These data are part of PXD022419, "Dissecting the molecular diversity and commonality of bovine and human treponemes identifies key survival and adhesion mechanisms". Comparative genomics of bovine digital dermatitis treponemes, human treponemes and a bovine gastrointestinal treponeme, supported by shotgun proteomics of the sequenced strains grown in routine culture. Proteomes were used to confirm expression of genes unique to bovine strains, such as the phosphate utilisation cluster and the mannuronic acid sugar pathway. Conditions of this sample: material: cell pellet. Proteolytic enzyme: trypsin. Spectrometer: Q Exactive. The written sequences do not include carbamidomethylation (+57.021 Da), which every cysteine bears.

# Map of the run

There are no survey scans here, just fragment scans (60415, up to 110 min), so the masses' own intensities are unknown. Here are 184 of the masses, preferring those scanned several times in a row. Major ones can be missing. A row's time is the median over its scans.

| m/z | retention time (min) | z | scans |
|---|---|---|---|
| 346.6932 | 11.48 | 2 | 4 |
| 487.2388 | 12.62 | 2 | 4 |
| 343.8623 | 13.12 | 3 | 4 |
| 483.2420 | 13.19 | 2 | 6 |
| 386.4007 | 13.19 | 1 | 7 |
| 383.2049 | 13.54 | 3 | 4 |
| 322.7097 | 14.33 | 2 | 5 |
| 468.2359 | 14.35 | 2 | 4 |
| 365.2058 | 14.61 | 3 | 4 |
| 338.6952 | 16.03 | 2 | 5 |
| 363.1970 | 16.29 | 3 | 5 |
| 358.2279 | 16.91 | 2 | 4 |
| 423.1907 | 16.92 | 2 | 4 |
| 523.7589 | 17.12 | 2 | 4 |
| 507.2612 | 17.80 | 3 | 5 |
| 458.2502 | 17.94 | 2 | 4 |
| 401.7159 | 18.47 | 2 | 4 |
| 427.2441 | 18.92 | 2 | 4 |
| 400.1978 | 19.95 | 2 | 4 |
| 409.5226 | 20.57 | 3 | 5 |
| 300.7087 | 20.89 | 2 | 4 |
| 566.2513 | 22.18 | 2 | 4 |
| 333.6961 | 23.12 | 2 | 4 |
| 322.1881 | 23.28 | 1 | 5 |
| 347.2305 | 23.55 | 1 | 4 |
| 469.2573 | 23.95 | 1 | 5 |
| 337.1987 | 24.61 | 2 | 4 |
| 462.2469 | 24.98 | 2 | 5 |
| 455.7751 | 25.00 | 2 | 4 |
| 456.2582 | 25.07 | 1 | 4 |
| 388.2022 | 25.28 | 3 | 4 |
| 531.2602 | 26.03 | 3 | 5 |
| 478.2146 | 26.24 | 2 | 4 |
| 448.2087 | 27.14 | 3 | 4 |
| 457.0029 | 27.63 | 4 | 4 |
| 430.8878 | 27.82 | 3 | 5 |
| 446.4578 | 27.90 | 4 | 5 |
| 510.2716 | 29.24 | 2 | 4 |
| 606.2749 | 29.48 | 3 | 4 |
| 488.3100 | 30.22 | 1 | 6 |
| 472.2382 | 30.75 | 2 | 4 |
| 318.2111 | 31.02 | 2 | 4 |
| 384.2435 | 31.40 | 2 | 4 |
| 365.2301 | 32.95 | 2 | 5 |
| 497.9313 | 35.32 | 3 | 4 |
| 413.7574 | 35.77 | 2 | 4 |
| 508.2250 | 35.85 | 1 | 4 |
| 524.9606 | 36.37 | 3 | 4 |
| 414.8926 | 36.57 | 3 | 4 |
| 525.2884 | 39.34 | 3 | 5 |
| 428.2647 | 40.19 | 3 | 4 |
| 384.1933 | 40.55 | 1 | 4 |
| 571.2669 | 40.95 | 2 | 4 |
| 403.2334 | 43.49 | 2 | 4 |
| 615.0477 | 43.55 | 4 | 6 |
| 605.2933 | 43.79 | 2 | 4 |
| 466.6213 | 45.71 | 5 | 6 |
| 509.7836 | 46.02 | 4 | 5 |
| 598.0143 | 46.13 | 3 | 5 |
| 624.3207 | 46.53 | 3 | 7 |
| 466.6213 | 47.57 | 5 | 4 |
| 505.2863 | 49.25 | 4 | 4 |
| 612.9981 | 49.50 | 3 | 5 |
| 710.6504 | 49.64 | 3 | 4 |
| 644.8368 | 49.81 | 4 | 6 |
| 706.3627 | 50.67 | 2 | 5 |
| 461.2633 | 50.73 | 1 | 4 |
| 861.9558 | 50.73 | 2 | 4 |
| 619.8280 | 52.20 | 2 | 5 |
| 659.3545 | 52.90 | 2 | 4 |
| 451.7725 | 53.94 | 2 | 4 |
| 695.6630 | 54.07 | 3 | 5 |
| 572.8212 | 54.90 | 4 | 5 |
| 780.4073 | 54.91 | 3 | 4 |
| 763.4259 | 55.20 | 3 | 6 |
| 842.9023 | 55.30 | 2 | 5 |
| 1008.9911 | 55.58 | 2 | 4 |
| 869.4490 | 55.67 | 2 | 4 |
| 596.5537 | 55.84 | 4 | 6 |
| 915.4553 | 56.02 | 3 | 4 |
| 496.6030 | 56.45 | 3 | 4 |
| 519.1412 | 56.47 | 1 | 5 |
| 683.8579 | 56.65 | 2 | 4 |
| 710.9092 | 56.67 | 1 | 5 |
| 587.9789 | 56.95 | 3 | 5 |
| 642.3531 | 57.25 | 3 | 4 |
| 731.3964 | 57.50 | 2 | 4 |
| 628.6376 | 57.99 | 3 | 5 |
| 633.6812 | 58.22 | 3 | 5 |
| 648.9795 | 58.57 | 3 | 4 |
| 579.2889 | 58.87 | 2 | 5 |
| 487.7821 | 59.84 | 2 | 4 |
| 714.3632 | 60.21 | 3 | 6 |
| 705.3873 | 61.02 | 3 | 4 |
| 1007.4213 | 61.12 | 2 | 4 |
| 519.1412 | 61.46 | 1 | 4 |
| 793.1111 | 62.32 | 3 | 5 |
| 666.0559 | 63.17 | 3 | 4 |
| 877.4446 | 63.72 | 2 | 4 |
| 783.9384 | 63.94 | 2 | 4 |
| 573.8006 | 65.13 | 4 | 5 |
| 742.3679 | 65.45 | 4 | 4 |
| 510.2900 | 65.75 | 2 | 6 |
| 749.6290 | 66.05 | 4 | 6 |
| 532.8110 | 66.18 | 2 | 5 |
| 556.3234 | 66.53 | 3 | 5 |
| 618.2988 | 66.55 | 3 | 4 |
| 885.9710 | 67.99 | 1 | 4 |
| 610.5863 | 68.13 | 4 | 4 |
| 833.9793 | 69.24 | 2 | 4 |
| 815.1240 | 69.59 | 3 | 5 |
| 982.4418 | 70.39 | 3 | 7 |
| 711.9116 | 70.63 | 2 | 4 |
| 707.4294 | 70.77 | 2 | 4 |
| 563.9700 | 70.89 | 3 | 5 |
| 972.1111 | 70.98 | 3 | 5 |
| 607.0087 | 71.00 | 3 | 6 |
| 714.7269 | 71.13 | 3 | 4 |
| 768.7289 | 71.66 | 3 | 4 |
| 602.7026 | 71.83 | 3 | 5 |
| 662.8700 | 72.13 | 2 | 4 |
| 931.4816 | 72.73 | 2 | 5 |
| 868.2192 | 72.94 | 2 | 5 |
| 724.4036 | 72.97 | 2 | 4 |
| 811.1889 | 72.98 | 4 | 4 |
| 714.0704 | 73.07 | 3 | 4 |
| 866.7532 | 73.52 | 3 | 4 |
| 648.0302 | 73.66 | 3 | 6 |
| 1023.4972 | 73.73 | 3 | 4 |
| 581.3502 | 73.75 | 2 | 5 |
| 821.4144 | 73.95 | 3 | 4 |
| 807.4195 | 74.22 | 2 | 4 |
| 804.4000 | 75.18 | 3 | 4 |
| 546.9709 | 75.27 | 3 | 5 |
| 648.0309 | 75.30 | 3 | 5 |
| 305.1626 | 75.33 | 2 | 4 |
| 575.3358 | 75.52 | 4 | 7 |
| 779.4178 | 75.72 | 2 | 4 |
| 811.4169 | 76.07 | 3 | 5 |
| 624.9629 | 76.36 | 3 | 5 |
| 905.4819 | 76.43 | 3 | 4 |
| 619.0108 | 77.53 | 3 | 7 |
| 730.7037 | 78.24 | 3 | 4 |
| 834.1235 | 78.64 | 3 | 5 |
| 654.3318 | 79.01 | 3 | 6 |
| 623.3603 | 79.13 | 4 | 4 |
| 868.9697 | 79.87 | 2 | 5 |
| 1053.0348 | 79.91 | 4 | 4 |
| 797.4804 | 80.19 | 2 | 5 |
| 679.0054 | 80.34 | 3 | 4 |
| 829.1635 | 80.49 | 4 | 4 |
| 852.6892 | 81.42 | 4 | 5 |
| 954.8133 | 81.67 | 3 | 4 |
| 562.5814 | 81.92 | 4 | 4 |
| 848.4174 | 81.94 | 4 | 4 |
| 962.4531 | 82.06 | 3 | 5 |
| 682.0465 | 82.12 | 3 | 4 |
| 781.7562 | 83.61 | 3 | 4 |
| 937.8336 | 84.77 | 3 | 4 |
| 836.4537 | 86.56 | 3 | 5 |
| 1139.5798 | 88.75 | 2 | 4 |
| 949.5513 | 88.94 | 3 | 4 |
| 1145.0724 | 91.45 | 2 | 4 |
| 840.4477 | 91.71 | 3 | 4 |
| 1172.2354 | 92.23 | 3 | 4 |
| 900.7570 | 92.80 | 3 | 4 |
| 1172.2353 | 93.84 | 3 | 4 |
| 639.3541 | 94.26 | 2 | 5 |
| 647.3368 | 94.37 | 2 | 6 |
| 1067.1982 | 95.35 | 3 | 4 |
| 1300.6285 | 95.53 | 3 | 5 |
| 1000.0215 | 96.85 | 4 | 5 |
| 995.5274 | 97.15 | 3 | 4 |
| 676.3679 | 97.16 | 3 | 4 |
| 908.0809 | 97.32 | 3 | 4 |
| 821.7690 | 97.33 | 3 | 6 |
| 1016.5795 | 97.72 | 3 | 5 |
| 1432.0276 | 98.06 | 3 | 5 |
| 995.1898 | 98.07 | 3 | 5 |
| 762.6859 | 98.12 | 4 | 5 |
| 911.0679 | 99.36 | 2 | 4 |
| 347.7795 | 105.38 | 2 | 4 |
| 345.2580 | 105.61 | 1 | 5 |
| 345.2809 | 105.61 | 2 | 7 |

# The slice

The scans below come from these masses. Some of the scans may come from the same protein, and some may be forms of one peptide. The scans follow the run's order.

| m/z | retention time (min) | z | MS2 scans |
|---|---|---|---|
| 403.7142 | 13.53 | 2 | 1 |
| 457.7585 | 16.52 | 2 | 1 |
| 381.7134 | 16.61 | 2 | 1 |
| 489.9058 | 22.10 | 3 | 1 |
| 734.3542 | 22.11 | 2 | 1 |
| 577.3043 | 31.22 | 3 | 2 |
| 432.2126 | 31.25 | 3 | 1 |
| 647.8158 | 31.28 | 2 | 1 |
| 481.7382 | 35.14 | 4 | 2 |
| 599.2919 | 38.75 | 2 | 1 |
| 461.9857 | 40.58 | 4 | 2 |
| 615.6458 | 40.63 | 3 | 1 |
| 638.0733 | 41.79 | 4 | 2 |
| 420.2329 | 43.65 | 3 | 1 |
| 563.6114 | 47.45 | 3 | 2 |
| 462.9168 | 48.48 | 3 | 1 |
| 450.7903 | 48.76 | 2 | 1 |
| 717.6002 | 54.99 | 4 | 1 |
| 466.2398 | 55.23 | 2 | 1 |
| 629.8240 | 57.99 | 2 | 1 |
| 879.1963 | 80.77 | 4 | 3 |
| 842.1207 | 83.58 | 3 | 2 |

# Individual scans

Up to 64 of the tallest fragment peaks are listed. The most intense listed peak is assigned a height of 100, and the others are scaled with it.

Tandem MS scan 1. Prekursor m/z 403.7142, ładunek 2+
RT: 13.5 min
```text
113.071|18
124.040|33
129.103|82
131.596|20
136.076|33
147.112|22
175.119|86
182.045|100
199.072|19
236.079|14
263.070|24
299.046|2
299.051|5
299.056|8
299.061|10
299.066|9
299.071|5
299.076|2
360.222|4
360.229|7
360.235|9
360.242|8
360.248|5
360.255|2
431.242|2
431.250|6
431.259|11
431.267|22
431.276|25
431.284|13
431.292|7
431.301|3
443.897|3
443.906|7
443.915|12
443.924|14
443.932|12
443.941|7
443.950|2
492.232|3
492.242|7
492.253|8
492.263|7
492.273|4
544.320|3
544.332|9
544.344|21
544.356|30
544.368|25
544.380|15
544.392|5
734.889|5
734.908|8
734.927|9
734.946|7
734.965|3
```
Explained peaks: y1 +R = 175.119; y3 +GK = 360.235; y4 +A = 431.276; y5 +L = 544.356; b2 +DM[+15.9949] = 263.070; b2-CH4SO = 199.072
Plausible peptides:
* DM[+15.9949]LAGKR (highly likely)
From: 2,3-bisphosphoglycerate-dependent phosphoglycerate mutase (gpmA, A0A0B7GTS8, Treponema phagedenis)

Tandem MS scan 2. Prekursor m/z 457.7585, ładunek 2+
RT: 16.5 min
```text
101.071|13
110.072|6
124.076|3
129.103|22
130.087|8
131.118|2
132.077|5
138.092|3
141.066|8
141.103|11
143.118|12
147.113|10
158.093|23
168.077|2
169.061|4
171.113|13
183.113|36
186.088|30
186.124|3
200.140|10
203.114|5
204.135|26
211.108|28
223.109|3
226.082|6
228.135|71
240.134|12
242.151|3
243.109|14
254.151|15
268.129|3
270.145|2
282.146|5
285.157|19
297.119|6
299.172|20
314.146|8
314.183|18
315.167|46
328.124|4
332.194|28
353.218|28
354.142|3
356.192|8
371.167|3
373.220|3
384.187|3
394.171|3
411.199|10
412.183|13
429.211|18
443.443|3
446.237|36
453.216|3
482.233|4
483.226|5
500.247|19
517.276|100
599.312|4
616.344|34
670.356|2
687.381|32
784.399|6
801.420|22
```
Explained peaks: y1 +K = 147.113; y2 +G = 204.135; y3 +Q = 332.194; y4 +N = 446.237; y5 +A = 517.276; y6 +V = 616.344; y7 +A = 687.381; y8 +N = 801.420; b2 +IN = 228.135; b3 +A = 299.172; y1-H2O = 129.103; y1-NH3 = 130.087; y2-H2O = 186.124; y3-H2O = 314.183; y3-NH3 = 315.167; y4-NH3 = 429.211; y5-NH3 = 500.247; y6-NH3 = 599.312; y7-NH3 = 670.356; y8-NH3 = 784.399; b2-NH3 = 211.108; b3-NH3 = 282.146; a2 = 200.140; int AV-CO = 143.118; int NA-CO = 158.093; int AV = 171.113; int NA = 186.088; int AVA = 242.151; int NQ = 243.109; int NAV = 285.157; int ANQ = 314.146; int NAVA = 356.192; int ANQG = 371.167; Imm-Q = 101.071
Plausible peptides:
* INAVANQGK (almost certain)
From: 2,3-bisphosphoglycerate-dependent phosphoglycerate mutase (gpmA, A0A0B7GTS8, Treponema phagedenis)

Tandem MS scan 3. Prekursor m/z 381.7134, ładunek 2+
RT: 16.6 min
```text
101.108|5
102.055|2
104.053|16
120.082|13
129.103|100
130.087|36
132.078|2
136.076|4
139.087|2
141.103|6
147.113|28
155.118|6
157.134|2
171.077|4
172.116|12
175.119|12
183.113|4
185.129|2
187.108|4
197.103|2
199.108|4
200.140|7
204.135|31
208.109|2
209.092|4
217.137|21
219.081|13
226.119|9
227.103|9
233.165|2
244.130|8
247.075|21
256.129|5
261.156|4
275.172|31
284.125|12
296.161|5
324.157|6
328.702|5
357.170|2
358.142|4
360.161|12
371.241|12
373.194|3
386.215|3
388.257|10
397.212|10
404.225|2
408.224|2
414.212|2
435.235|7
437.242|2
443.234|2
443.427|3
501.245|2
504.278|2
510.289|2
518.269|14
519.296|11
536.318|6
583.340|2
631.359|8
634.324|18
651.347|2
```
Explained peaks: y1 +K = 147.113; y2 +G = 204.135; y3 +A = 275.172; y4 +L = 388.257; y5 +M = 519.296; y6 +D = 634.324; b2 +KD = 244.130; y1-H2O = 129.103; y1-NH3 = 130.087; y2-NH3 = 187.108; b2-H2O = 226.119; b2-NH3 = 227.103; b3-NH3 = 358.142; a1 = 101.108; int DML = 360.161; int MLAG = 373.194; Imm-M = 104.053
Plausible peptides:
* KDMLAGK (almost certain)
From: 2,3-bisphosphoglycerate-dependent phosphoglycerate mutase (gpmA, A0A0B7GTS8, Treponema phagedenis)

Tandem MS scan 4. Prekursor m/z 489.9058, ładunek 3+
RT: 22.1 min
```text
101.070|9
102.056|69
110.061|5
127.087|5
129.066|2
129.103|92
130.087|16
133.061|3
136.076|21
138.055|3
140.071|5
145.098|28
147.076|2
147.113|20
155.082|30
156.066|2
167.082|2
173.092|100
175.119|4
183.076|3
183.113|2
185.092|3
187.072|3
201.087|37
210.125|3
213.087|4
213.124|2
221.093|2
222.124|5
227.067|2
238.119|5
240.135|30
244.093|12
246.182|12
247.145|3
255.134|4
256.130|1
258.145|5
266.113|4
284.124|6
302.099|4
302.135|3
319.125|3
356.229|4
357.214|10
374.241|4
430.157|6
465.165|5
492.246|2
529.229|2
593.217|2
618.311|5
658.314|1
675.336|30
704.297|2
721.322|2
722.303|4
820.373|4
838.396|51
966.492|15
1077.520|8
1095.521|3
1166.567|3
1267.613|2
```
Explained peaks: y1 +K = 147.113; y2 +V = 246.182; y3 +Q = 374.241; y5 +ED = 618.311; y6 +G = 675.336; y7 +Y = 838.396; y8 +K = 966.492; y9 +E = 1095.521; y10 +A = 1166.567; y11 +T = 1267.613; b2 +AE = 201.087; b3 +T = 302.135; y1-H2O = 129.103; y1-NH3 = 130.087; y3-H2O = 356.229; y3-NH3 = 357.214; y6-NH3 = 658.314; y9-H2O = 1077.520; b2-H2O = 183.076; b3-H2O = 284.124; a2 = 173.092; int GE = 187.072; int YG = 221.093; int EK-H2O = 240.135; int DQ = 244.093; int EK = 258.145; int GED = 302.099; int GEDQ = 430.157; int YGED = 465.165; int AEKY = 492.246; Imm-Q = 101.070; Imm-E = 102.056; Imm-Y = 136.076
Plausible peptides:
* AETAEKYGEDQVK (almost certain)
From: 2,3-bisphosphoglycerate-dependent phosphoglycerate mutase (gpmA, A0A0B7GTS8, Treponema phagedenis)

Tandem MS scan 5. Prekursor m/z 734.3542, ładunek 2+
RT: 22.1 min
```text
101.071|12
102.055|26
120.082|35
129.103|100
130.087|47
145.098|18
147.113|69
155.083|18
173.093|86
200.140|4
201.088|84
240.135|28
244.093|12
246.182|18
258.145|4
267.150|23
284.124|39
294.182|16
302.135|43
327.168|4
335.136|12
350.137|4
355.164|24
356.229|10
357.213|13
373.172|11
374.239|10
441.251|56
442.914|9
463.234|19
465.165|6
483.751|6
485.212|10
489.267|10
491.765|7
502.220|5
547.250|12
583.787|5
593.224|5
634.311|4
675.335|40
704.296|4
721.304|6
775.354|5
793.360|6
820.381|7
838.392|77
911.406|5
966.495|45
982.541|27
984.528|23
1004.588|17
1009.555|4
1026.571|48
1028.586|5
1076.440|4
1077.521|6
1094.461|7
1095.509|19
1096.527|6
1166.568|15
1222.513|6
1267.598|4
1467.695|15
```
The same neutral mass as scan 4, in a different charge state and at about the same time. Shared peaks include scan 4's y1, y2, y3, y6, y7, y8, y10 and y11.
Explained peaks: y1 +K = 147.113; y2 +V = 246.182; y3 +Q = 374.239; y4 +D = 489.267; y6 +GE = 675.335; y7 +Y = 838.392; y8 +K = 966.495; y8^2 = 483.751; y10 +AE = 1166.568; y10^2 = 583.787; y11 +T = 1267.598; y11^2 = 634.311; b2 +AE = 201.088; b3 +T = 302.135; b4 +A = 373.172; b5 +E = 502.220; b7 +KY = 793.360; b10 +GED = 1094.461; b11 +Q = 1222.513; y1-H2O = 129.103; y1-NH3 = 130.087; y3-H2O = 356.229; y3-NH3 = 357.213; y7-H2O = 820.381; y9-H2O = 1077.521; b3-H2O = 284.124; b4-H2O = 355.164; b7-H2O = 775.354; b10-H2O = 1076.440; a2 = 173.093; precursor = 1467.695; int EK-H2O = 240.135; int DQ = 244.093; int EK = 258.145; int YGE = 350.137; int YGED = 465.165; Imm-Q = 101.071; Imm-E = 102.055
Plausible peptides:
* AETAEKYGEDQVK (almost certain)
From: 2,3-bisphosphoglycerate-dependent phosphoglycerate mutase (gpmA, A0A0B7GTS8, Treponema phagedenis)

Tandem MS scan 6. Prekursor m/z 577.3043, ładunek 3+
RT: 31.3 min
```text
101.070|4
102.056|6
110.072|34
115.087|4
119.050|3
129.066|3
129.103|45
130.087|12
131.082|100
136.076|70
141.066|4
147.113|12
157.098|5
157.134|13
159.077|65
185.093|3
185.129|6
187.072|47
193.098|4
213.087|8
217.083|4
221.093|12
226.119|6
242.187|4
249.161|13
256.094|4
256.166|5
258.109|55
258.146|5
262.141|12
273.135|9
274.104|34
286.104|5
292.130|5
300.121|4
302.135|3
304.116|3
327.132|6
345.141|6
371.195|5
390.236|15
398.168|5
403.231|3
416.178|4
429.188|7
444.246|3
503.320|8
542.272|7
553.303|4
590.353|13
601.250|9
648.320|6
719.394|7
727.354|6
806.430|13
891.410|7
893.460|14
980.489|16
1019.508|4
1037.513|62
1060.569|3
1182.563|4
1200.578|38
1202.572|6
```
Explained peaks: y1 +K = 147.113; y6 = 648.320; y10 = 1060.569; b4 = 429.188; b5 +L = 542.272; b7 +QG = 727.354; y1-H2O = 129.103; y1-NH3 = 130.087; y2-H2O = 258.146; a2 = 273.135; Imm-Q = 101.070; Imm-E = 102.056; Imm-H = 110.072; Imm-Y = 136.076
Plausible peptides:
* HYGALQGLNKAETAEK (highly likely)
From: 2,3-bisphosphoglycerate-dependent phosphoglycerate mutase (gpmA, A0A0B7GTS8, Treponema phagedenis)
Further peaks fit a co-eluting peptide: SADAALYGSSSESLKDK, 3+, precursor 576.95. Ions: b2 = 159.077; y2 = 262.141; b3 = 274.104; b4 = 345.141; y3 = 390.236; b5 = 416.178; y4 = 503.320; y5 = 590.353; y6 = 719.394; y7 = 806.430; y8 = 893.460; y9 = 980.489; y10 = 1037.513; y11 = 1200.578

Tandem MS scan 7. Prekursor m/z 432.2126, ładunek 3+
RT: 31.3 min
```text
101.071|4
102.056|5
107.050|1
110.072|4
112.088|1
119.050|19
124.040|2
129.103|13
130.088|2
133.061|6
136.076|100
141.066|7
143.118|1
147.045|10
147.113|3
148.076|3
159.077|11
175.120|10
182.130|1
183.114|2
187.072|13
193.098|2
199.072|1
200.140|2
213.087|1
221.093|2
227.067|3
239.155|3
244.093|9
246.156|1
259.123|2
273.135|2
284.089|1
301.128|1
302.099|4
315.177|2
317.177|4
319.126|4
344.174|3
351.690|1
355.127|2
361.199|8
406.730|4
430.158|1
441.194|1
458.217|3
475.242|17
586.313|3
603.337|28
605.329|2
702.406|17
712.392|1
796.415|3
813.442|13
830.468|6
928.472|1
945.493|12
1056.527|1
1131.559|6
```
Explained peaks: y1 +R = 175.120; y2 +W = 361.199; y3 +N = 475.242; y4 +K = 603.337; y5 +V = 702.406; y6 +Q = 830.468; y7 +D = 945.493; y9 +GE = 1131.559; b2 +YG = 221.093; y2-NH3 = 344.174; y3-NH3 = 458.217; y4-NH3 = 586.313; y6-NH3 = 813.442; y7-NH3 = 928.472; y8-H2O = 1056.527; a2 = 193.098; int GE-CO = 159.077; int GE = 187.072; int DQ = 244.093; int NW-CO = 273.135; int GED-H2O = 284.089; int NW = 301.128; int GED = 302.099; int GEDQ = 430.158; Imm-Q = 101.071; Imm-E = 102.056; Imm-R-NH3 = 112.088; Imm-Y = 136.076
Plausible peptides:
* YGEDQVKNWR (almost certain)
From: 2,3-bisphosphoglycerate-dependent phosphoglycerate mutase (gpmA, A0A0B7GTS8, Treponema phagedenis)

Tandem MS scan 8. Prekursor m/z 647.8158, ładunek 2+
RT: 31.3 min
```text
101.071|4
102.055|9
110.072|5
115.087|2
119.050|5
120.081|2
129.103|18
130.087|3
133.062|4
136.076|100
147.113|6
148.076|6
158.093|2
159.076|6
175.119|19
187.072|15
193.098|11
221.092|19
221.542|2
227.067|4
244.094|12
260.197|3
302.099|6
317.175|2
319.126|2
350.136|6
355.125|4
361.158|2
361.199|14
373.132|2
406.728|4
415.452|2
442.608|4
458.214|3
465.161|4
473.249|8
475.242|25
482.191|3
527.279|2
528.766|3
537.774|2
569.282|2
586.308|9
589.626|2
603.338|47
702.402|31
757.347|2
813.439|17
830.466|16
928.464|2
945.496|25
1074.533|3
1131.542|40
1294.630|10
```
Same neutral mass as scan 7, in a different charge state and at about the same time. The peaks in common include that scan's b2, y1, y2, y3, y4, y5, y6 and y7.
Explained peaks: y1 +R = 175.119; y2 +W = 361.199; y3 +N = 475.242; y4 +K = 603.338; y5 +V = 702.402; y6 +Q = 830.466; y7 +D = 945.496; y7^2 = 473.249; y8 +E = 1074.533; y8^2 = 537.774; b2 +YG = 221.092; b3 +E = 350.136; b4 +D = 465.161; y1-NH3 = 158.093; y3-NH3 = 458.214; y4-NH3 = 586.308; y6-NH3 = 813.439; y7-NH3 = 928.464; y8-H2O^2 = 528.766; a2 = 193.098; int GE-CO = 159.076; int GE = 187.072; int DQ = 244.094; int GED = 302.099; Imm-Q = 101.071; Imm-E = 102.055; Imm-Y = 136.076
Plausible peptides:
* YGEDQVKNWR (almost certain)
From: 2,3-bisphosphoglycerate-dependent phosphoglycerate mutase (gpmA, A0A0B7GTS8, Treponema phagedenis)

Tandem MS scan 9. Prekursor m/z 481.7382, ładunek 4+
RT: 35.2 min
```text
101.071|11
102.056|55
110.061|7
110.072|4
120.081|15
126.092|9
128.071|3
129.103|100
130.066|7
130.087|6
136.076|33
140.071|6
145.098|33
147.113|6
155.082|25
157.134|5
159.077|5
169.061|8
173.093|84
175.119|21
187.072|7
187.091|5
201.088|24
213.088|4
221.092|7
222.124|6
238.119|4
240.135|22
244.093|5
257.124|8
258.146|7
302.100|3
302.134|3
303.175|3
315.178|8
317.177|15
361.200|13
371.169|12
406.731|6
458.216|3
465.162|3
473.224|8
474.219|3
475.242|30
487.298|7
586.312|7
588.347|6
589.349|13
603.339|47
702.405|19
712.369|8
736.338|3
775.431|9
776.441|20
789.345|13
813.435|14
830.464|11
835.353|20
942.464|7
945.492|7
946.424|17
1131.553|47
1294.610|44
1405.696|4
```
Against scan 4, the neutral mass is about 456.23 Da heavier. The peaks in common include scan 4's b2 and b3. Moved by the same mass: scan 4's y1 to 603.339 (y4 here), y2 to 702.405 (y5 here), y3 to 830.464 (y6 here), y6 to 1131.553 (y9 here), y7 to 1294.610 (y10 here).
Explained peaks: y1 +R = 175.119; y2 +W = 361.200; y3 +N = 475.242; y4 +K = 603.339; y5 +V = 702.405; y6 +Q = 830.464; y7 +D = 945.492; y9 +GE = 1131.553; y10 +Y = 1294.610; b2 +AE = 201.088; b3 +T = 302.134; y3-NH3 = 458.216; y4-NH3 = 586.312; y6-NH3 = 813.435; y11-NH3 = 1405.696; a2 = 173.093; int GE-CO = 159.077; int GE-H2O = 169.061; int GE = 187.072; int YG = 221.092; int EK-H2O = 240.135; int DQ = 244.093; int EK = 258.146; int GED = 302.100; int YGED = 465.162; Imm-Q = 101.071; Imm-E = 102.056; Imm-Y = 136.076
Plausible peptides:
* AETAEKYGEDQVKNWR (almost certain)
From: 2,3-bisphosphoglycerate-dependent phosphoglycerate mutase (gpmA, A0A0B7GTS8, Treponema phagedenis)

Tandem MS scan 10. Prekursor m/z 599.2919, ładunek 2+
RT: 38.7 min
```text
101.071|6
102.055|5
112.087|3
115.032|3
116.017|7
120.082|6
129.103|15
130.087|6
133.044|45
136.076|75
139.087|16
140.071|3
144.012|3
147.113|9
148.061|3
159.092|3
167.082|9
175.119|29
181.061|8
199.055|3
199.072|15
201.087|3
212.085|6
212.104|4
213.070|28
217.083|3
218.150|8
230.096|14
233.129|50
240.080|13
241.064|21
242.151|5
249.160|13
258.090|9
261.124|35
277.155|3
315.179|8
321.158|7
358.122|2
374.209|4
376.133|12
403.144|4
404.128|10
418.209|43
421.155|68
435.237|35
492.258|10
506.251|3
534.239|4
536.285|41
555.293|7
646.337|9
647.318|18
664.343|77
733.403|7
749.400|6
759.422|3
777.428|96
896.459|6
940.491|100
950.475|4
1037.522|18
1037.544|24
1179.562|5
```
Explained peaks: y1 +R = 175.119; y3 +PY = 435.237; y4 +T = 536.285; y5 +Q = 664.343; y6 +L = 777.428; y7 +Y = 940.491; y8 +P = 1037.544; b2 +CP = 258.090; b3 +Y = 421.155; b4 +L = 534.239; y2-NH3 = 321.158; y3-NH3 = 418.209; y5-H2O = 646.337; y5-NH3 = 647.318; y6-H2O = 759.422; b2-H2O = 240.080; b3-H2O = 403.144; a1 = 133.044; a2 = 230.096; int PY-CO = 233.129; int LQ = 242.151; int YL-CO = 249.160; int PY = 261.124; int YL = 277.155; int PYL = 374.209; Imm-Q = 101.071; Imm-R-NH3 = 112.087; Imm-Y = 136.076
Plausible peptides:
* CPYLQTPYR (almost certain)
From: 2,3-bisphosphoglycerate-dependent phosphoglycerate mutase (gpmA, A0A0B7GTS8, Treponema phagedenis)

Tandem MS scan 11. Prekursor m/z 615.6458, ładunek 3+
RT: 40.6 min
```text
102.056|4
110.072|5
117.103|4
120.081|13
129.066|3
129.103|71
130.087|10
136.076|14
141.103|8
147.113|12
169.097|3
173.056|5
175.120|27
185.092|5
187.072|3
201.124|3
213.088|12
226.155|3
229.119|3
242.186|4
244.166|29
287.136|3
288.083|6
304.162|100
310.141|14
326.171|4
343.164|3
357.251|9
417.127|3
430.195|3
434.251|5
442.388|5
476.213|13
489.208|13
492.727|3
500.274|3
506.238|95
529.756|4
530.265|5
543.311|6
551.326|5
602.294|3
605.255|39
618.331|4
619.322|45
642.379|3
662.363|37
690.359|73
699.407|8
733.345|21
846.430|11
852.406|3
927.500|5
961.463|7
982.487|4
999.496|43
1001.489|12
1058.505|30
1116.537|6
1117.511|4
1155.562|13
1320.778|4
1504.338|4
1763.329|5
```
Explained peaks: y1 +R = 175.120; y2 +E = 304.162; y4 +GD = 476.213; y5 +E = 605.255; y6 +K = 733.345; y7 +L = 846.430; y8 +D = 961.463; y9 +P = 1058.505; y9^2 = 529.756; y10 +P = 1155.562; b4 = 506.238; b5 +I = 619.322; b6 +A = 690.359; b9 +PPD = 999.496; y2-NH3 = 287.136; b4-NH3 = 489.208; b5-NH3 = 602.294; a6 = 662.363; int AP-CO = 141.103; int AP = 169.097; int GD = 173.056; int PD-CO = 185.092; int EG = 187.072; int DI-CO = 201.124; int PD = 213.088; int DI = 229.119; int LK = 242.186; int PPD = 310.141; int PDL = 326.171; int KEGD = 430.195; Imm-E = 102.056; Imm-F = 120.081
Plausible peptides:
* RSFDIAPPDLKEGDER (almost certain)
From: 2,3-bisphosphoglycerate-dependent phosphoglycerate mutase (gpmA, A0A0B7GTS8, Treponema phagedenis)

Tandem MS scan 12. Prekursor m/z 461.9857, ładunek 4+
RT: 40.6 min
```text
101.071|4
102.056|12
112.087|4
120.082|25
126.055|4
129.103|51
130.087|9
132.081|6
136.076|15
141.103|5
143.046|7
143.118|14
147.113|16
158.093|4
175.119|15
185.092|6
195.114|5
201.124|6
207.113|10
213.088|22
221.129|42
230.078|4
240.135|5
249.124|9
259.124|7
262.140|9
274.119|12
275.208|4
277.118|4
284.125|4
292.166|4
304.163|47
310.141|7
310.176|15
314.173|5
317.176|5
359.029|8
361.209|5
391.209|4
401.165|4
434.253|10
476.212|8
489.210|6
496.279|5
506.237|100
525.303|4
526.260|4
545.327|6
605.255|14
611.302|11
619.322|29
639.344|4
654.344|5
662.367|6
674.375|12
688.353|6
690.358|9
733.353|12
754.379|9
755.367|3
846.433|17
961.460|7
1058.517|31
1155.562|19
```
The same neutral mass as scan 11, in a different charge state and at about the same time. Recurring here: that scan's y2, y4, y5, y6, y7, y8, y9 and y10.
Explained peaks: y1 +R = 175.119; y2 +E = 304.163; y4 +GD = 476.212; y5 +E = 605.255; y6 +K = 733.353; y7 +L = 846.433; y8 +D = 961.460; y9 +P = 1058.517; y10 +P = 1155.562; b3 +RSF = 391.209; b4 +D = 506.237; b5 +I = 619.322; b6 +A = 690.358; y1-NH3 = 158.093; b4-NH3 = 489.210; a6 = 662.367; int PD-CO = 185.092; int PP = 195.114; int PD = 213.088; int PPD = 310.141; Imm-E = 102.056; Imm-R-NH3 = 112.087; Imm-F = 120.082
Plausible peptides:
* RSFDIAPPDLKEGDER (almost certain)
From: 2,3-bisphosphoglycerate-dependent phosphoglycerate mutase (gpmA, A0A0B7GTS8, Treponema phagedenis)

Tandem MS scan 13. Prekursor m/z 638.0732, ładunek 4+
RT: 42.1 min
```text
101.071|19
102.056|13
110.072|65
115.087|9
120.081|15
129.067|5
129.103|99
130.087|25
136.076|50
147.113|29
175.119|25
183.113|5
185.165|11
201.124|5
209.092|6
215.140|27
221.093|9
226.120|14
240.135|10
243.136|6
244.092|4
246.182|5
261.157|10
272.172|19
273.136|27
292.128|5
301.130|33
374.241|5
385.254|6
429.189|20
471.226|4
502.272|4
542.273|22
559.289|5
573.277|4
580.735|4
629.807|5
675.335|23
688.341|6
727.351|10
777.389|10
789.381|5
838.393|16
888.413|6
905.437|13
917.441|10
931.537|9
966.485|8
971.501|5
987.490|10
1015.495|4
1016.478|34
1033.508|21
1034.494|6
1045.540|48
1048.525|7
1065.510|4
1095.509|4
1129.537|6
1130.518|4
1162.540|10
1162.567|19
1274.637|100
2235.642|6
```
Against scan 6, the neutral mass is about 819.37 Da heavier. The peaks in common include scan 6's b4, b5, b7 and y1.
Explained peaks: y1 +K = 147.113; y2 +V = 246.182; y3 +Q = 374.241; y6 +GED = 675.335; y7 +Y = 838.393; y8 +K = 966.485; b2 +HY = 301.130; b4 +GA = 429.189; b5 +L = 542.273; b7 +QG = 727.351; y1-H2O = 129.103; y1-NH3 = 130.087; a2 = 273.136; int YGA = 292.128; Imm-Q = 101.071; Imm-E = 102.056; Imm-H = 110.072; Imm-Y = 136.076
Plausible peptides:
* HYGALQGLNKAETAEKYGEDQVK (highly likely)
From: 2,3-bisphosphoglycerate-dependent phosphoglycerate mutase (gpmA, A0A0B7GTS8, Treponema phagedenis)

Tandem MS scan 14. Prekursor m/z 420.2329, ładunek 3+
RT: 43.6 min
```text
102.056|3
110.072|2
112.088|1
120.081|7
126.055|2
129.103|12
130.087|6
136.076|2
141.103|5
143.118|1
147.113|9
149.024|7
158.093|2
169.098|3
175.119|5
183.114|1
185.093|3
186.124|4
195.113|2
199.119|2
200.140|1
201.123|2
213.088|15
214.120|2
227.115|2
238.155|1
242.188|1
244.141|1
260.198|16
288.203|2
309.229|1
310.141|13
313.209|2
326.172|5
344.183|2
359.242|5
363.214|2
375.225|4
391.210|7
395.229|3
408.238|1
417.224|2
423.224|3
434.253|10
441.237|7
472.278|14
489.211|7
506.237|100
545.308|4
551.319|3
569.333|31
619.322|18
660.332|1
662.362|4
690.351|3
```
Relative to scan 12, this peptide measures about 586.24 Da lighter. Recurring here: scan 12's b3, b4 and b5. Moved by the same mass: that scan's y6 to 147.113 (y1 here), y7 to 260.198 (y2 here), y8 to 375.225 (y3 here), y9 to 472.278 (y4 here), y10 to 569.333 (y5 here).
Explained peaks: y1 +K = 147.113; y2 +L = 260.198; y3 +D = 375.225; y4 +P = 472.278; y5 +P = 569.333; b2 +RS = 244.141; b3 +F = 391.210; b4 +D = 506.237; b5 +I = 619.322; y1-H2O = 129.103; y1-NH3 = 130.087; y2-H2O = 242.188; y5-H2O = 551.319; b2-NH3 = 227.115; b4-NH3 = 489.211; a3 = 363.214; int AP-CO = 141.103; int AP = 169.098; int PD-CO = 185.093; int PP = 195.113; int PD = 213.088; int PPD = 310.141; int PDL = 326.172; int PPDL = 423.224; Imm-R-NH3 = 112.088; Imm-F = 120.081
Plausible peptides:
* RSFDIAPPDLK (almost certain)
From: 2,3-bisphosphoglycerate-dependent phosphoglycerate mutase (gpmA, A0A0B7GTS8, Treponema phagedenis)

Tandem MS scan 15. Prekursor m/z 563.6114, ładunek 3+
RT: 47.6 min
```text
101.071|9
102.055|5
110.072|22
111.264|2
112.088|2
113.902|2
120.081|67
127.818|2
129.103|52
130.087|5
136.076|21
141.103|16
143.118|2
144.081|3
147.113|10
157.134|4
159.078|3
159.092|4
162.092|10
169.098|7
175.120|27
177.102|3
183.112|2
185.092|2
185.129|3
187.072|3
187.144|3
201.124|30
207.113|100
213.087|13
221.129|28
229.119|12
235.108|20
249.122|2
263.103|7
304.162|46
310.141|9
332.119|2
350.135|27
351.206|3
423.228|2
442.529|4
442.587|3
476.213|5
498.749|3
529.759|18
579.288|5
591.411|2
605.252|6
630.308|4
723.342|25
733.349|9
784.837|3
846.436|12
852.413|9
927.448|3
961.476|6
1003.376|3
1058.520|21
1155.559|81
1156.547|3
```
Compared with scan 12, the neutral mass is about 156.10 Da lighter. Recurring here: that scan's y2, y4, y5, y6, y7, y8, y9 and y10. Moved by the same mass: scan 12's b3 to 235.108 (b2 here), b4 to 350.135 (b3 here).
Explained peaks: y1 +R = 175.120; y2 +E = 304.162; y4 +GD = 476.213; y5 +E = 605.252; y6 +K = 733.349; y7 +L = 846.436; y8 +D = 961.476; y9 +P = 1058.520; y9^2 = 529.759; y10 +P = 1155.559; b2 +SF = 235.108; b3 +D = 350.135; b3-H2O = 332.119; a2 = 207.113; int AP-CO = 141.103; int IA-CO = 157.134; int EG-CO = 159.078; int AP = 169.098; int PD-CO = 185.092; int IA = 185.129; int EG = 187.072; int DI-CO = 201.124; int PD = 213.087; int DI = 229.119; int FD = 263.103; int PPD = 310.141; int PPDL = 423.228; Imm-E = 102.055; Imm-R-NH3 = 112.088; Imm-F = 120.081
Plausible peptides:
* SFDIAPPDLKEGDER (almost certain)
From: 2,3-bisphosphoglycerate-dependent phosphoglycerate mutase (gpmA, A0A0B7GTS8, Treponema phagedenis)

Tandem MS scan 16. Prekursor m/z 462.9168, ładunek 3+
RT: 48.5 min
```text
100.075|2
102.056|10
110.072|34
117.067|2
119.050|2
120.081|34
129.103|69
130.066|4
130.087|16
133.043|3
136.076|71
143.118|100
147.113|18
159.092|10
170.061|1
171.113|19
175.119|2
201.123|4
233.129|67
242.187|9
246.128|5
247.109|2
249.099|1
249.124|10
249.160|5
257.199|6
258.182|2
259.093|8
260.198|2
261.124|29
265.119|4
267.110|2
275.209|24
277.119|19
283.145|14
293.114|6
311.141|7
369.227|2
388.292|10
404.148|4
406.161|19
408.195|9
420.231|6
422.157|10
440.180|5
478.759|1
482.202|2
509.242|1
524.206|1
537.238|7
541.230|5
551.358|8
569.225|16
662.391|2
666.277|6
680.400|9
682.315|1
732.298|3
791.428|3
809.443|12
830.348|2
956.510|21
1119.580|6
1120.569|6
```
Explained peaks: y1 +K = 147.113; y2 +K = 275.209; y3 +I = 388.292; y4 +Y = 551.358; y5 +E = 680.400; y6 +E = 809.443; y7 +F = 956.510; y7^2 = 478.759; y8 +Y = 1119.580; b2 +AV = 171.113; y1-H2O = 129.103; y1-NH3 = 130.087; y2-H2O = 257.199; y2-NH3 = 258.182; y5-H2O = 662.391; y6-H2O = 791.428; a2 = 143.118; int PY-CO = 233.129; int IK = 242.187; int FE-CO = 249.124; int EE = 259.093; int PY = 261.124; int EY-CO = 265.119; int FE = 277.119; int YF-CO = 283.145; int EY = 293.114; int YF = 311.141; int EEY-H2O = 404.148; int FEE = 406.161; int PYF = 408.195; int EEY = 422.157; int YFE = 440.180; int PYFE = 537.238; int YFEE = 569.225; int PYFEE = 666.277; Imm-E = 102.056; Imm-F = 120.081; Imm-Y = 136.076
Plausible peptides:
* AVPYFEEYIKK (almost certain)
From: 2,3-bisphosphoglycerate-dependent phosphoglycerate mutase (gpmA, A0A0B7GTS8, Treponema phagedenis)

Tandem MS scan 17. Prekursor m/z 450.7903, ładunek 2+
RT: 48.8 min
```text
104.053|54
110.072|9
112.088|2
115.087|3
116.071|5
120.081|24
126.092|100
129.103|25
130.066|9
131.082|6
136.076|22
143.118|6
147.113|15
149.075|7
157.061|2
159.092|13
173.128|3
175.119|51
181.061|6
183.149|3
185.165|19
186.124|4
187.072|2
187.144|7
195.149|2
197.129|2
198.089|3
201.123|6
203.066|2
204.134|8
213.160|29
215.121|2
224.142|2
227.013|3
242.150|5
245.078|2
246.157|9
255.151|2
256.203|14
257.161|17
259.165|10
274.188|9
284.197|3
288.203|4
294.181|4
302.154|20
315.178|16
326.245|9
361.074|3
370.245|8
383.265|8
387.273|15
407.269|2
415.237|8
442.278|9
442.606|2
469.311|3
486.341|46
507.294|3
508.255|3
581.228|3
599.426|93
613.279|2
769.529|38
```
Explained peaks: y1 +R = 175.119; y2 +V = 274.188; y3 +L = 387.273; y4 +V = 486.341; y5 +L = 599.426; y6 +K[+42.0106] = 769.529; b2 +MK[+42.0106] = 302.154; b3 +L = 415.237; y2-NH3 = 257.161; y3-NH3 = 370.245; y4-NH3 = 469.311; precursor-NH3^2 = 442.278; int LV-CO = 185.165; int LV = 213.160; int K[+42.0106]L-CO = 256.203; int K[+42.0106]L = 284.197; int LVL = 326.245; int K[+42.0106]LV = 383.265; Imm-M = 104.053; Imm-R-NH3 = 112.088; Imm-K(ac)-NH3 = 126.092; Imm-K(ac) = 143.118
Plausible peptides:
* MK[+42.0106]LVLVR (about even)
* [+42.0106]-MKLVLVR (less likely)
The peaks do not settle the modification site.
From: 2,3-bisphosphoglycerate-dependent phosphoglycerate mutase (gpmA, A0A0B7GTS8, Treponema phagedenis)

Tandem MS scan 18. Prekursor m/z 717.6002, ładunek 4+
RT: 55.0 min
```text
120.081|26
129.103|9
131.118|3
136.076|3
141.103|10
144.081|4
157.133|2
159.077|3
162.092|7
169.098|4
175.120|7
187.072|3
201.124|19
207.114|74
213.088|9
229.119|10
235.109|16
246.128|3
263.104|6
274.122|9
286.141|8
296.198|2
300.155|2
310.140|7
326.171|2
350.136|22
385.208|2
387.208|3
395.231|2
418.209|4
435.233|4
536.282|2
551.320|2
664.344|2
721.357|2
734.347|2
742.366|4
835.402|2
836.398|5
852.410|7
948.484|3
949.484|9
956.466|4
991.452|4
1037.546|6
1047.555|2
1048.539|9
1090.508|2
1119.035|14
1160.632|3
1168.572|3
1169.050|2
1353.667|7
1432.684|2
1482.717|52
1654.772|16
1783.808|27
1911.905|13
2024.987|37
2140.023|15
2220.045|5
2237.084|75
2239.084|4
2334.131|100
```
Against scan 15, this peptide measures about 1178.56 Da heavier. Shared peaks include scan 15's b2, b3 and y1. Moved by the same mass: that scan's y2 to 1482.717 (y11 here), y4 to 1654.772 (y13 here), y5 to 1783.808 (y14 here), y6 to 1911.905 (y15 here), y7 to 2024.987 (y16 here).
Explained peaks: y1 +R = 175.120; y3 +PY = 435.233; y4 +T = 536.282; y5 +Q = 664.344; y8 +PYL = 1037.546; y10 +RC = 1353.667; y11 +E = 1482.717; y13 +GD = 1654.772; y14 +E = 1783.808; y15 +K = 1911.905; y16 +L = 2024.987; y17 +D = 2140.023; y18 +P = 2237.084; y18^2 = 1119.035; y19 +P = 2334.131; b2 +SF = 235.109; b3 +D = 350.136; b9 = 956.466; y3-NH3 = 418.209; y18-NH3 = 2220.045; a2 = 207.114; int AP-CO = 141.103; int EG-CO = 159.077; int AP = 169.098; int EG = 187.072; int DI-CO = 201.124; int PD = 213.088; int DI = 229.119; int FD = 263.104; int DIA = 300.155; int PPD = 310.140; int PDL = 326.171; int PPDLK = 551.320; Imm-F = 120.081; Imm-Y = 136.076
Plausible peptides:
* SFDIAPPDLKEGDERCPYLQTPYR (almost certain)
From: 2,3-bisphosphoglycerate-dependent phosphoglycerate mutase (gpmA, A0A0B7GTS8, Treponema phagedenis)

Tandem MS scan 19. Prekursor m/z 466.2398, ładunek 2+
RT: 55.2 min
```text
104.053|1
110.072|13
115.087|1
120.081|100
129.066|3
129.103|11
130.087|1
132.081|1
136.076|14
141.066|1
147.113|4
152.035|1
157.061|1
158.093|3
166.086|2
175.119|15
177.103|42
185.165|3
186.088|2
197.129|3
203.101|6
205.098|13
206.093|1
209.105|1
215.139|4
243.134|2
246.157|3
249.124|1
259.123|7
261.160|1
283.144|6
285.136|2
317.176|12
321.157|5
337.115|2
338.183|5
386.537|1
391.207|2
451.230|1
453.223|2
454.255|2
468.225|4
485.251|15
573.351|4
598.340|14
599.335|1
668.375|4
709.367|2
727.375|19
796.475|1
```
Explained peaks: y1 +R = 175.119; y2 +Y = 338.183; y3 +F = 485.251; y4 +I = 598.340; y5 +E = 727.375; b2 +GF = 205.098; y1-NH3 = 158.093; y2-NH3 = 321.157; y3-NH3 = 468.225; y5-H2O = 709.367; a2 = 177.103; int EI-CO = 215.139; int EI = 243.134; int IF = 261.160; Imm-F = 120.081; Imm-Y = 136.076
Plausible peptides:
* GFEIFYR (almost certain)
From: Uncharacterized protein (TPHV1_10030, A0A0B7GS73, Treponema phagedenis)

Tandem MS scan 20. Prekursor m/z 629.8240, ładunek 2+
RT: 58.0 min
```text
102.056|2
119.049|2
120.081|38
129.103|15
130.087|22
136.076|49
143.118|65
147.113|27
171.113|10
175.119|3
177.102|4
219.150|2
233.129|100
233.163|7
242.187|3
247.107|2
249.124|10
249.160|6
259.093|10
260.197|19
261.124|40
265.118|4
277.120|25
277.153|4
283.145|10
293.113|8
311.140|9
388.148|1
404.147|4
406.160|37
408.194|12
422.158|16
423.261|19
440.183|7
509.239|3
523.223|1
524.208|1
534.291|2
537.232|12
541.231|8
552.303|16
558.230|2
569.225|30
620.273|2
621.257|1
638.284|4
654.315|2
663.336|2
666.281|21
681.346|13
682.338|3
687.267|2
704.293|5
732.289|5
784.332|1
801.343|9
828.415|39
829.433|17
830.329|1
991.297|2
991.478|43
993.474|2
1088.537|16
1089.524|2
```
Compared with scan 16, this peptide measures about 128.10 Da lighter. Recurring here: scan 16's b2 and y1. Shifted by that mass: that scan's y3 to 260.197 (y2 here), y4 to 423.261 (y3 here), y5 to 552.303 (y4 here), y6 to 681.346 (y5 here), y7 to 828.415 (y6 here).
Explained peaks: y1 +K = 147.113; y2 +I = 260.197; y3 +Y = 423.261; y4 +E = 552.303; y5 +E = 681.346; y6 +F = 828.415; y7 +Y = 991.478; y8 +P = 1088.537; b2 +AV = 171.113; y1-H2O = 129.103; y1-NH3 = 130.087; y2-H2O = 242.187; y4-H2O = 534.291; y5-H2O = 663.336; a2 = 143.118; int PY-CO = 233.129; int FE-CO = 249.124; int YI-CO = 249.160; int EE = 259.093; int PY = 261.124; int EY-CO = 265.118; int FE = 277.120; int YI = 277.153; int YF-CO = 283.145; int EY = 293.113; int YF = 311.140; int FEE-H2O = 388.148; int EEY-H2O = 404.147; int FEE = 406.160; int PYF = 408.194; int EEY = 422.158; int YFE = 440.183; int PYFE = 537.232; int YFEE = 569.225; int PYFEE = 666.281; Imm-E = 102.056; Imm-F = 120.081; Imm-Y = 136.076
Plausible peptides:
* AVPYFEEYIK (almost certain)
From: 2,3-bisphosphoglycerate-dependent phosphoglycerate mutase (gpmA, A0A0B7GTS8, Treponema phagedenis)

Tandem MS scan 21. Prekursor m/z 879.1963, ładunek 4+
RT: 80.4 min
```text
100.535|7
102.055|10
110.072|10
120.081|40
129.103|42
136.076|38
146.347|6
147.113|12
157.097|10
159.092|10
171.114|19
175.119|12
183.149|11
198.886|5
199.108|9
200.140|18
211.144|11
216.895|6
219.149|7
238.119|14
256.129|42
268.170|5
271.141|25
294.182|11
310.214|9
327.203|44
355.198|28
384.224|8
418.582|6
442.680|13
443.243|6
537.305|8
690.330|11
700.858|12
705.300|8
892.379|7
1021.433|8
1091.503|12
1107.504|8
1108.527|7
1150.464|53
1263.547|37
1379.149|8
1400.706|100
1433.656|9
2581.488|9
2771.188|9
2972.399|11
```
Explained peaks: y1 +K = 147.113; y2 +F = 294.182; y4 +KD = 537.305; y8 = 1091.503; y11 +PLV = 1400.706; y11^2 = 700.858; b5 = 690.330; b7 +SD = 892.379; b8 +E = 1021.433; b9 +E = 1150.464; b10 +I = 1263.547; b12 +IG = 1433.656; y1-H2O = 129.103; int GV = 157.097; int IG = 171.114; int LP-CO = 183.149; int PT = 199.108; int LP = 211.144; int PTG-H2O = 238.119; int PTG = 256.129; int GVN = 271.141; int VPL = 310.214; int VNL = 327.203; int PTGV = 355.198; int IGVN = 384.224; Imm-E = 102.055; Imm-H = 110.072; Imm-F = 120.081; Imm-Y = 136.076
Plausible peptides:
* YFEHLSDEEIIGVNLPTGVPLVYEFDKDFK (highly likely)
From: 2,3-bisphosphoglycerate-dependent phosphoglycerate mutase (gpmA, A0A0B7GTS8, Treponema phagedenis)

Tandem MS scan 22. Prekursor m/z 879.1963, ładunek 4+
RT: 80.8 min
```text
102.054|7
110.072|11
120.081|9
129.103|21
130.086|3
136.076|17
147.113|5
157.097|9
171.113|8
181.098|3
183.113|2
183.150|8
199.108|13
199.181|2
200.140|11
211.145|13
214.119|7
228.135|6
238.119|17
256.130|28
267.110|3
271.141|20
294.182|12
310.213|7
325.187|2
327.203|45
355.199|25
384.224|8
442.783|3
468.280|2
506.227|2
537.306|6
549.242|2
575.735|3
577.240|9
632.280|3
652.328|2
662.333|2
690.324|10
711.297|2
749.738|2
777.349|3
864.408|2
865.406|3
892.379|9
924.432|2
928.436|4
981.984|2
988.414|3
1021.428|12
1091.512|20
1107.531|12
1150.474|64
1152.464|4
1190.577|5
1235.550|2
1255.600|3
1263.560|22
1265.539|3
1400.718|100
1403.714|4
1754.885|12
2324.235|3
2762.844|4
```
The same precursor as scan 21 and at about the same time. Shared peaks include scan 21's b8, b9, b10, y1, y2, y4, y8 and y11.
Explained peaks: y1 +K = 147.113; y2 +F = 294.182; y4 +KD = 537.306; y5 +D = 652.328; y7 +EF = 928.436; y8 +Y = 1091.512; y9 +V = 1190.577; y11 +PL = 1400.718; y15 = 1754.885; b4 = 577.240; b5 +L = 690.324; b6 +S = 777.349; b7 +D = 892.379; b8 +E = 1021.428; b9 +E = 1150.474; b9^2 = 575.735; b10 +I = 1263.560; b10^2 = 632.280; y1-H2O = 129.103; y1-NH3 = 130.086; y25-H2O^2 = 1403.714; a5 = 662.333; int GV = 157.097; int IG = 171.113; int PT-H2O = 181.098; int LP-CO = 183.150; int PT = 199.108; int NL-CO = 200.140; int LP = 211.145; int VN = 214.119; int NL = 228.135; int PTG-H2O = 238.119; int PTG = 256.130; int EH = 267.110; int GVN = 271.141; int VPL = 310.213; int NLP = 325.187; int VNL = 327.203; int PTGV = 355.199; int IGVN = 384.224; int FDKD = 506.227; Imm-E = 102.054; Imm-H = 110.072; Imm-F = 120.081; Imm-Y = 136.076
Plausible peptides:
* YFEHLSDEEIIGVNLPTGVPLVYEFDKDFK (almost certain)
From: 2,3-bisphosphoglycerate-dependent phosphoglycerate mutase (gpmA, A0A0B7GTS8, Treponema phagedenis)

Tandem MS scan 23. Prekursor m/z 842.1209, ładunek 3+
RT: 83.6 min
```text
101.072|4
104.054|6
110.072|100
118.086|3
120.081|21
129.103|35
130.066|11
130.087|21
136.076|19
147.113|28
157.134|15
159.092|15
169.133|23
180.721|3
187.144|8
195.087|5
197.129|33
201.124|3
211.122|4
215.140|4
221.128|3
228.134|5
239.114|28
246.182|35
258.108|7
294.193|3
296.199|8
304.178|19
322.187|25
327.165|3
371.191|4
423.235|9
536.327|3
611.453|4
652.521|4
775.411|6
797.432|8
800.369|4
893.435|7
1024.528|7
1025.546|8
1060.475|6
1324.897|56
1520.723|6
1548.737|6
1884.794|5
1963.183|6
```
Explained peaks: y1 +K = 147.113; y2 +V = 246.182; b3 +AIH = 322.187; b4 +T = 423.235; b5 +L = 536.327; b7 +NF = 797.432; y1-H2O = 129.103; y1-NH3 = 130.087; b3-H2O = 304.178; a2 = 157.134; a3 = 294.193; int PV-CO = 169.133; int TL-CO = 187.144; int PV = 197.129; int HT-CO = 211.122; int TL = 215.140; int LN = 228.134; int HT = 239.114; int PVV = 296.199; Imm-M = 104.054; Imm-H = 110.072; Imm-F = 120.081; Imm-W = 159.092
Plausible peptides:
* AIHTLNFILDEMDRNWLPVVK (highly likely)
From: 2,3-bisphosphoglycerate-dependent phosphoglycerate mutase (gpmA, A0A0B7GTS8, Treponema phagedenis)

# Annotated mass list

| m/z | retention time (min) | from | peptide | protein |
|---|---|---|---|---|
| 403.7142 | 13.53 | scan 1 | DM[+15.9949]LAGKR | gpmA |
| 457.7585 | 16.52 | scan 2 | INAVANQGK | gpmA |
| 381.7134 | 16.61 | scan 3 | KDMLAGK | gpmA |
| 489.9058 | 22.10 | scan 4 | AETAEKYGEDQVK | gpmA |
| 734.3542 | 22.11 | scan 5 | AETAEKYGEDQVK | gpmA |
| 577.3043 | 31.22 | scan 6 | HYGALQGLNKAETAEK | gpmA |
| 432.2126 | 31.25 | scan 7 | YGEDQVKNWR | gpmA |
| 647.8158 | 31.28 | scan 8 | YGEDQVKNWR | gpmA |
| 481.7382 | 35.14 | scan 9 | AETAEKYGEDQVKNWR | gpmA |
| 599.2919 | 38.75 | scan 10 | CPYLQTPYR | gpmA |
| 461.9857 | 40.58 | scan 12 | RSFDIAPPDLKEGDER | gpmA |
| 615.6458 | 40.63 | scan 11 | RSFDIAPPDLKEGDER | gpmA |
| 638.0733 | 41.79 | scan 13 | HYGALQGLNKAETAEKYGEDQVK | gpmA |
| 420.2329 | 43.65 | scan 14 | RSFDIAPPDLK | gpmA |
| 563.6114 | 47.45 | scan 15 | SFDIAPPDLKEGDER | gpmA |
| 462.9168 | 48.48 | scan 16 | AVPYFEEYIKK | gpmA |
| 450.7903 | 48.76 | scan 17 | MK[+42.0106]LVLVR (site uncertain) | gpmA |
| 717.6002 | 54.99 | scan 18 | SFDIAPPDLKEGDERCPYLQTPYR | gpmA |
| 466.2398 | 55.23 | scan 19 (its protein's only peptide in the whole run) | GFEIFYR | Uncharacterized protein (A0A0B7GS73) (rests on one peptide) |
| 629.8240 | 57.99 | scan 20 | AVPYFEEYIK | gpmA |
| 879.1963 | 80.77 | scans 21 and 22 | YFEHLSDEEIIGVNLPTGVPLVYEFDKDFK | gpmA |
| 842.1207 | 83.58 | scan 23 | AIHTLNFILDEMDRNWLPVVK | gpmA |

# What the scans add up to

- Scans 1, 2, 3, 4, 5, 6, 7, 8, 9, 10, 11, 12, 13, 14, 15, 16, 17, 18, 20, 21, 22 and 23: 18 peptides of 2,3-bisphosphoglycerate-dependent phosphoglycerate mutase (gpmA, A0A0B7GTS8, Treponema phagedenis). These scans cover residues 1-7, 60-80, 88-138, 158-175, 191-220 and 237-245 of its 247 residues.